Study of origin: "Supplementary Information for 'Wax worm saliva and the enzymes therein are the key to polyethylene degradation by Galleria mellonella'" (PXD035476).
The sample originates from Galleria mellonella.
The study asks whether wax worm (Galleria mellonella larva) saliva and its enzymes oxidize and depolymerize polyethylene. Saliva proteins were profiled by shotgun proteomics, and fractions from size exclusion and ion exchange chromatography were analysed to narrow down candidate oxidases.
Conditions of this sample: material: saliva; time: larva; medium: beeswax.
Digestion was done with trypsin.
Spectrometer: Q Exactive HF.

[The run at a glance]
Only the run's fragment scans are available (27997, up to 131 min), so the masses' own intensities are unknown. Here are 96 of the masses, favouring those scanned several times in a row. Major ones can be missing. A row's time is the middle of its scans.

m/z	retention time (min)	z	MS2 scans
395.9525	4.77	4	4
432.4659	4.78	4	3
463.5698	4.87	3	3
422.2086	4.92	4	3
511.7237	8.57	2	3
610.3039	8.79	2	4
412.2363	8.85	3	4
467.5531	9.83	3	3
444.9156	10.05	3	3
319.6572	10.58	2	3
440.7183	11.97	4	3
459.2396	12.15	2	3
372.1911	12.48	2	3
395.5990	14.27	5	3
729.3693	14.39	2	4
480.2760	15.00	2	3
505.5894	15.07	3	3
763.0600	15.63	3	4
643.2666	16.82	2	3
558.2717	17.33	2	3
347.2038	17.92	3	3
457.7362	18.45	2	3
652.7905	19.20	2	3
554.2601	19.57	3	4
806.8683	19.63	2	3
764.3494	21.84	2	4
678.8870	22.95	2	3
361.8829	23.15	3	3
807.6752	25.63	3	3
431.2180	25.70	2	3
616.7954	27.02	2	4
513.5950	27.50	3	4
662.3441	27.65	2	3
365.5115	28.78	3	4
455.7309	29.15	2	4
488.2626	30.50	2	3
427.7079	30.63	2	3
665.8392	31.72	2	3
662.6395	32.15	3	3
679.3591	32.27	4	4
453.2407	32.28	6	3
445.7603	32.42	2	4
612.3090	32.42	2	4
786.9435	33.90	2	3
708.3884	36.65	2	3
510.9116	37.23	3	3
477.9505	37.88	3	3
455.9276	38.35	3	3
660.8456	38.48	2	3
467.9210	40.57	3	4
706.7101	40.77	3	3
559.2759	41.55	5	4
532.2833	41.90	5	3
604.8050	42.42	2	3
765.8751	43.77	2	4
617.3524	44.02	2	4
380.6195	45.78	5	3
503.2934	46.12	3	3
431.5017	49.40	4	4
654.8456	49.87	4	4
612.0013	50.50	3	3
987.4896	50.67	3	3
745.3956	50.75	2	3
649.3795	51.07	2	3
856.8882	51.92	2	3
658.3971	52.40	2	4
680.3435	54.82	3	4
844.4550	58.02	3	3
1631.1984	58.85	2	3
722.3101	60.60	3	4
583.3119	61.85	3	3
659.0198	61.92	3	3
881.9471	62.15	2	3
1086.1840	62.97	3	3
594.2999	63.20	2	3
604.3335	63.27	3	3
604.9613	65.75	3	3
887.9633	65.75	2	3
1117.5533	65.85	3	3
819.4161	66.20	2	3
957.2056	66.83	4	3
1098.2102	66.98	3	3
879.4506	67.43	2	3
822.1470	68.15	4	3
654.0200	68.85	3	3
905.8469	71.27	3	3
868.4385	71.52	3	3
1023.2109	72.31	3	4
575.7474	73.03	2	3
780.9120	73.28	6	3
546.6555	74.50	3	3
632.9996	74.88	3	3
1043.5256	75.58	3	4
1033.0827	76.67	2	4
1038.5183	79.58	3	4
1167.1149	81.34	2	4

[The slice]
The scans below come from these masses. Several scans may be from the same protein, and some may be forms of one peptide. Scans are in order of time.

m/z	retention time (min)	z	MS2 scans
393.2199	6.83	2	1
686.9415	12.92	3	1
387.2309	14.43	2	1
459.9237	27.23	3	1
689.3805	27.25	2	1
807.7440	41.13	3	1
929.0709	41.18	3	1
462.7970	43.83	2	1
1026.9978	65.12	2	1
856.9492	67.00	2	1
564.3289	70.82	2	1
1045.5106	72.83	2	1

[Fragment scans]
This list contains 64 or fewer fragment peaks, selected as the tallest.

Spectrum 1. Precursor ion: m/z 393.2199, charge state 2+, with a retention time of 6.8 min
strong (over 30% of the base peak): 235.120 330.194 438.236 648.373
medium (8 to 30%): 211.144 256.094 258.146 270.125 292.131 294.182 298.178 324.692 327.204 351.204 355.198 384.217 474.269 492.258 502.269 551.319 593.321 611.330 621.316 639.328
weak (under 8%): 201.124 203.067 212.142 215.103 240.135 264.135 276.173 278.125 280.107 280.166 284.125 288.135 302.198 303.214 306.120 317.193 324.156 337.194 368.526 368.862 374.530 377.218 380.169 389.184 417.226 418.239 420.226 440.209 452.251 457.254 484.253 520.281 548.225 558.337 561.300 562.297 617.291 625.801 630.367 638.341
Match: HPLSGFK [confident, 99%]
Fragment matches: LS internal = 201.124 | PL internal = 211.144 | b(2) = 235.120 | LSG-18 internal = 240.135 | LSG internal = 258.146 | y(2)-18 = 276.173 | PLS-18 internal = 280.166 | SGF internal = 292.131 | y(2) = 294.182 | PLS internal = 298.178 | y(6)(2+) = 324.692 | b(3)-18 = 330.194 | y(3) = 351.204 | PLSG internal = 355.198 | precursor-18(2+) = 384.217 | b(4)-18 = 417.226 | y(4)-18 = 420.226 | y(4) = 438.236 | b(5) = 492.258 | PLSGF internal = 502.269 | y(5) = 551.319 | a(6) = 611.330 | b(6)-18 = 621.316 | y(6)-18 = 630.367 | b(6) = 639.328 | y(6) = 648.373

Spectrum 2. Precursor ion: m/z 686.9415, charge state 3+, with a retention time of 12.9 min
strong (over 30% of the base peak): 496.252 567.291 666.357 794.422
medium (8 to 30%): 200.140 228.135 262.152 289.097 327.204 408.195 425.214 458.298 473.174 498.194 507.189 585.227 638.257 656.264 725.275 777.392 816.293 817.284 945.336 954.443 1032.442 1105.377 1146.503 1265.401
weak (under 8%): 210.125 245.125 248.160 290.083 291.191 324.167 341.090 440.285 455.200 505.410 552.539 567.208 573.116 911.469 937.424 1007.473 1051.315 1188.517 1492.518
Match: TGSHDSAC[+57.0215]EC[+57.0215]C[+57.0215]QVAAYSR [confident, 99%]
Fragment matches: QV-28 internal = 200.140 | QV internal = 228.135 | y(2)-17 = 245.125 | y(2) = 262.152 | C[+57.0215]Q internal = 289.097 | C[+57.0215]E internal = 290.083 | y(3)-17 = 408.195 | y(3) = 425.214 | b(9)(2+) = 473.174 | y(4) = 496.252 | b(5) = 498.194 | b(6)-18 = 567.208 | y(5) = 567.291 | b(6) = 585.227 | b(7)-18 = 638.257 | b(7) = 656.264 | y(6) = 666.357 | y(7)-17 = 777.392 | y(7) = 794.422 | b(8) = 816.293 | y(8)-17 = 937.424 | b(9) = 945.336 | y(8) = 954.443 | b(10) = 1105.377 | b(11) = 1265.401 | b(13) = 1492.518

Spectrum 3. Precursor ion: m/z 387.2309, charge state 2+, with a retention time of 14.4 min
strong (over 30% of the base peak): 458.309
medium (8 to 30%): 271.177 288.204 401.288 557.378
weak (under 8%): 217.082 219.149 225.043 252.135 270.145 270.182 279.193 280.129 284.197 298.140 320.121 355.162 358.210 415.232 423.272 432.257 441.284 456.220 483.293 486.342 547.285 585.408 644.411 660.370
Match: ESVGLIR [confident, 99%]
Fragment matches: b(2) = 217.082 | VGL internal = 270.182 | y(2)-17 = 271.177 | y(5)(2+) = 279.193 | GLI internal = 284.197 | y(2) = 288.204 | b(3)-18 = 298.140 | b(4)-18 = 355.162 | y(3) = 401.288 | y(4)-17 = 441.284 | y(4) = 458.309 | y(5) = 557.378 | y(6) = 644.411

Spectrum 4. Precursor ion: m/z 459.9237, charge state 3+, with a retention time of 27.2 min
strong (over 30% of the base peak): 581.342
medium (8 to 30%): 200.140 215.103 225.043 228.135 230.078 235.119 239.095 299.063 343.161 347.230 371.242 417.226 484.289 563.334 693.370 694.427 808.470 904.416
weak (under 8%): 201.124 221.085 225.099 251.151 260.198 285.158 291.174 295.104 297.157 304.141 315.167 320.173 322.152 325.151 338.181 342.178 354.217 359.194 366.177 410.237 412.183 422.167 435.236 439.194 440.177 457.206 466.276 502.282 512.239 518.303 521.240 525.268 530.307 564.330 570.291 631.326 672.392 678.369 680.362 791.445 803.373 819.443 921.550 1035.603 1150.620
Match: GAVDGGLNIPHSIK [confident, 99%]
Fragment matches: a(3) = 200.140 | SI internal = 201.124 | VD internal = 215.103 | HS internal = 225.099 | b(3) = 228.135 | DGG internal = 230.078 | PH internal = 235.119 | y(2) = 260.198 | GLN internal = 285.158 | y(5)(2+) = 291.174 | PHS-18 internal = 304.141 | a(4) = 315.167 | HSI-18 internal = 320.173 | PHS internal = 322.152 | b(4)-18 = 325.151 | HSI internal = 338.181 | GGLN internal = 342.178 | b(4) = 343.161 | y(3) = 347.230 | IPHS internal = 435.236 | b(6)-18 = 439.194 | b(6) = 457.206 | y(4)-18 = 466.276 | y(4) = 484.289 | y(10)(2+) = 518.303 | y(5)-18 = 563.334 | b(7) = 570.291 | y(5) = 581.342 | y(6) = 694.427 | y(7)-17 = 791.445 | y(7) = 808.470 | y(8) = 921.550 | y(10) = 1035.603 | y(11) = 1150.620
Apparently also in the isolation window: ILLHTGDEMPVR [z=3] - y(3) = 371.242 | y(4) = 502.282 | y(5) = 631.326 | y(7) = 803.373 | y(8) = 904.416

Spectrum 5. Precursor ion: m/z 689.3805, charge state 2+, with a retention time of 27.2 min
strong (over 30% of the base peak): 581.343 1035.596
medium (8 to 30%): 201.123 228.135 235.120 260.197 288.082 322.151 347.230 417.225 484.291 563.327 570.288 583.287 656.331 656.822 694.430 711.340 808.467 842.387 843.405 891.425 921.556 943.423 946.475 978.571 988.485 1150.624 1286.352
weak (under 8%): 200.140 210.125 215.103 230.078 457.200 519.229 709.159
Same neutral mass as scan 4, in a different charge state and at about the same time. Shared peaks include that scan's y(3), y(4), y(5), y(6), y(7), y(8), y(10) and y(11).
Match: GAVDGGLNIPHSIK [confident, 99%]
Fragment matches: a(3) = 200.140 | SI internal = 201.123 | b(3)-18 = 210.125 | VD internal = 215.103 | b(3) = 228.135 | DGG internal = 230.078 | PH internal = 235.120 | y(2) = 260.197 | PHS internal = 322.151 | y(3) = 347.230 | b(6) = 457.200 | y(4) = 484.291 | y(5)-18 = 563.327 | b(7) = 570.288 | y(5) = 581.343 | y(6) = 694.430 | y(7) = 808.467 | y(8) = 921.556 | y(9) = 978.571 | y(10) = 1035.596 | y(11) = 1150.624

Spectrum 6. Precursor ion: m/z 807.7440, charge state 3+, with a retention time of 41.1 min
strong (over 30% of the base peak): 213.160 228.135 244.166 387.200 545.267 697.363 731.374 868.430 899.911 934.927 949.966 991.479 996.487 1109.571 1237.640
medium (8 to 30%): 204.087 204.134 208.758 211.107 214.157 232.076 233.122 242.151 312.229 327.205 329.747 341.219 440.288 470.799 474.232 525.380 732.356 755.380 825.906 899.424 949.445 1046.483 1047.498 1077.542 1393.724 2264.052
Match: LVVQLAC[+57.0215]EDGVQLQHSVASPDR [confident, 99%]
Fragment matches: b(2) = 213.160 | QL-28 internal = 214.157 | VQ internal = 228.135 | AC[+57.0215] internal = 232.076 | QL internal = 242.151 | b(3) = 312.229 | VVQ internal = 327.205 | VQL internal = 341.219 | y(3) = 387.200 | b(4) = 440.288 | y(4) = 474.232 | y(5) = 545.267 | y(13)(2+) = 697.363 | y(7) = 731.374 | y(8) = 868.430 | y(16)(2+) = 899.424 | y(17)(2+) = 934.927 | y(18)(2+) = 991.479 | y(9) = 996.487 | y(10) = 1109.571 | y(11) = 1237.640 | y(13) = 1393.724

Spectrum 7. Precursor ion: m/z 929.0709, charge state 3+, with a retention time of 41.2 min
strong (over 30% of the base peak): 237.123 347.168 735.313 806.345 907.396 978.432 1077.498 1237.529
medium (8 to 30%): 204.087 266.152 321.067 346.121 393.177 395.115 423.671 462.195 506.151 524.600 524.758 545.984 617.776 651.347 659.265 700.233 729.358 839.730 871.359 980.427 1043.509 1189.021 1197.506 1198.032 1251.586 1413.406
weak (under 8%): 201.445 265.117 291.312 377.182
Match: TYQPPAAGSAVC[+57.0215]C[+57.0215]GQC[+57.0215]VATAC[+57.0215]IDGDR [probable, 90%]
Fragment matches: a(2) = 237.123 | b(2) = 265.117 | PPA internal = 266.152 | C[+57.0215]C[+57.0215] internal = 321.067 | C[+57.0215]GQ internal = 346.121 | y(3) = 347.168 | b(3) = 393.177 | y(4) = 462.195 | C[+57.0215]C[+57.0215]GQ internal = 506.151 | b(7) = 729.358 | y(6) = 735.313 | y(7) = 806.345 | y(8) = 907.396 | y(9) = 978.432 | b(11) = 1043.509 | y(10) = 1077.498 | y(11) = 1237.529

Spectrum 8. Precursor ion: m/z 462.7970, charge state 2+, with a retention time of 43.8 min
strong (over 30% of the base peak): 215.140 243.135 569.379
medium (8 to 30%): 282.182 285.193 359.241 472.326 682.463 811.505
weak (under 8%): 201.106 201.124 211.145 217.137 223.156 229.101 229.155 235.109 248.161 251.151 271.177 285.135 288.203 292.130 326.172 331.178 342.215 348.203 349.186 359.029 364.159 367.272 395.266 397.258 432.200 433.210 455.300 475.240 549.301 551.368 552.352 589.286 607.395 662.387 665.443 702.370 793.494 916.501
Match: LEIPLALR [confident, 99%]
Fragment matches: IP internal = 211.145 | a(2) = 215.140 | b(2) = 243.135 | y(2)-17 = 271.177 | PLA internal = 282.182 | y(5)(2+) = 285.193 | y(2) = 288.203 | y(3)-17 = 342.215 | y(3) = 359.241 | IPLA internal = 395.266 | y(4)-17 = 455.300 | y(4) = 472.326 | y(5)-17 = 552.352 | y(5) = 569.379 | y(6)-17 = 665.443 | y(6) = 682.463 | y(7)-18 = 793.494 | y(7) = 811.505

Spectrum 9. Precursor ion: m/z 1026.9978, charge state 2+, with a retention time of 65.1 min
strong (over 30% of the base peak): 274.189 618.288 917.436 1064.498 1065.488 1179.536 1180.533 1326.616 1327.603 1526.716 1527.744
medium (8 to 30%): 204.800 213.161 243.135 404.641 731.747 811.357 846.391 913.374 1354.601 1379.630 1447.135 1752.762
Match: VLENASIFDFALDNDDVR [confident, 99%]
Fragment matches: b(2) = 213.161 | LE internal = 243.135 | y(2) = 274.189 | y(5) = 618.288 | y(7) = 846.391 | y(8) = 917.436 | y(9) = 1064.498 | y(10) = 1179.536 | y(10)+i = 1180.533 | y(11) = 1326.616 | y(13) = 1526.716

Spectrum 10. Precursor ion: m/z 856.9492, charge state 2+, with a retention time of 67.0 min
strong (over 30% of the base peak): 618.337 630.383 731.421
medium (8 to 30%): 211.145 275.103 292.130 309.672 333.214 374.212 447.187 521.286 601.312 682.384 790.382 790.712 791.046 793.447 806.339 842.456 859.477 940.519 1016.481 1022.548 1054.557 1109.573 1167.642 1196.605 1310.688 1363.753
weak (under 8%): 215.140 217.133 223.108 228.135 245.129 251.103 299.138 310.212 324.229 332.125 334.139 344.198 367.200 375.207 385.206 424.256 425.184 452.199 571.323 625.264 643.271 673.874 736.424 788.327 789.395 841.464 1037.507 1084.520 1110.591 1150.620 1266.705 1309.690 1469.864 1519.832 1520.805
Match: DSFPVLNFYPSISVK [confident, 99%]
Fragment matches: PVL internal = 310.212 | b(3)-18 = 332.125 | y(3) = 333.214 | FPV internal = 344.198 | PSIS internal = 385.206 | PVLN internal = 424.256 | NFY internal = 425.184 | b(4) = 447.187 | PVLNF internal = 571.323 | y(6) = 630.383 | y(12)-17(2+) = 673.874 | y(12)(2+) = 682.384 | y(7) = 793.447 | y(8) = 940.519 | y(9) = 1054.557 | y(10)-17 = 1150.620 | y(10) = 1167.642 | y(11) = 1266.705 | y(12) = 1363.753

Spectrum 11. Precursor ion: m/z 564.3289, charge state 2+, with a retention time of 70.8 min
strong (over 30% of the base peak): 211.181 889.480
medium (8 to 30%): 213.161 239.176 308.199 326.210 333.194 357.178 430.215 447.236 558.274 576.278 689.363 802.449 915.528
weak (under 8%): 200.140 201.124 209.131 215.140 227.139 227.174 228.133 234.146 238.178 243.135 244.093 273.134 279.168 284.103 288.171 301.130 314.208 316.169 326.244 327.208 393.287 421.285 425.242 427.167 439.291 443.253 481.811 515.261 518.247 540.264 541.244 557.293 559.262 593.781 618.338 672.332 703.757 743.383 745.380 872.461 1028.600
Match: unassigned
Several fragments fit a peptide of similar m/z: VLLLLENWK [z=2] - b(2) = 213.161 | b(3) = 326.244 | y(2) = 333.194 | y(3) = 447.236 | y(4) = 576.278 | y(5) = 689.363 | y(6) = 802.449 | y(7) = 915.528

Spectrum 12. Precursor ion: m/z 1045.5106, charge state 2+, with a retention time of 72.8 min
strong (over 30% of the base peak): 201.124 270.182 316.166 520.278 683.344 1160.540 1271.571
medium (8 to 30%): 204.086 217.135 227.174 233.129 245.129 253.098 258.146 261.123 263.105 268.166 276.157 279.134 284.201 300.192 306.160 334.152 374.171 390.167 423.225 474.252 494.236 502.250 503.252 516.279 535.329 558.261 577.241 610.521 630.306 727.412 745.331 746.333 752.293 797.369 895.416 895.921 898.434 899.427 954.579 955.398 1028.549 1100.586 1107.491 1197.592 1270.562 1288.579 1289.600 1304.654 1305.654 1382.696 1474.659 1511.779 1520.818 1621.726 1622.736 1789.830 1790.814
Match: TVVPAFWQDFTNYPFEK via the M+1 peak [confident, 99%]
Fragment matches: b(2) = 201.124 | PF-28 internal = 217.135 | YP-28 internal = 233.129 | PF internal = 245.129 | y(2)-18 = 258.146 | YP internal = 261.123 | DF internal = 263.105 | VPA internal = 268.166 | y(2) = 276.157 | b(3) = 300.192 | PAF internal = 316.166 | PFE internal = 374.171 | y(3) = 423.225 | PAFW internal = 502.250 | y(4)-17 = 503.252 | y(4) = 520.278 | FWQD internal = 577.241 | PAFWQ internal = 630.306 | y(5) = 683.344 | PAFWQD internal = 745.331 | PAFWQD internal+i = 746.333 | y(14)(2+) = 895.416 | y(14)(2+)+i = 895.921 | y(7) = 898.434 | y(9) = 1160.540 | y(10)-18 = 1270.562 | y(10)-17 = 1271.571 | y(10) = 1288.579 | y(11) = 1474.659 | y(12) = 1621.726 | y(12)+i = 1622.736 | y(14) = 1789.830

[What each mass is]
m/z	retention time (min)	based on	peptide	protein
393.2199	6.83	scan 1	HPLSGFK	Hemocytin (A0ABM3N1K1)
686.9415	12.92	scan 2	TGSHDSAC[+57.0215]EC[+57.0215]C[+57.0215]QVAAYSR	Hemocytin (A0ABM3N1K1)
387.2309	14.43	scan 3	ESVGLIR	Hemocytin (A0ABM3N1K1)
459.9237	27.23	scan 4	GAVDGGLNIPHSIK	Rpl5
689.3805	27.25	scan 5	GAVDGGLNIPHSIK	Rpl5
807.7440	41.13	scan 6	LVVQLAC[+57.0215]EDGVQLQHSVASPDR	Hemocytin (A0ABM3N1K1)
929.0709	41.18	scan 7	TYQPPAAGSAVC[+57.0215]C[+57.0215]GQC[+57.0215]VATAC[+57.0215]IDGDR	Hemocytin (A0ABM3N1K1)
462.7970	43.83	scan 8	LEIPLALR	Aldo-keto reductase AKR2E4-like (A0A6J1WLE7)
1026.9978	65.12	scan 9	VLENASIFDFALDNDDVR	Aldo-keto reductase AKR2E4-like (A0A6J1WLE7)
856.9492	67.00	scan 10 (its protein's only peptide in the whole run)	DSFPVLNFYPSISVK	NPC intracellular cholesterol transporter 2 (A0A6J1WWI8) (rests on one peptide)
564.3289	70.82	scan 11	no label	-
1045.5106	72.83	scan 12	TVVPAFWQDFTNYPFEK via the M+1 peak	Aldo-keto reductase AKR2E4-like (A0A6J1WLE7)

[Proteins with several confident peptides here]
- Scans 1, 2, 3, 6 and 7: 5 peptides of Hemocytin (LOC113515727, A0ABM3N1K1). These scans cover residues 3821-3846, 3920-3926, 3938-3944 and 3960-3999 of its 4053 residues.
- Scans 8, 9 and 12: 3 peptides of Aldo-keto reductase AKR2E4-like (LOC113515417, A0A6J1WLE7). These scans cover residues 272-289, 300-316 and 321-328 of its 339 residues.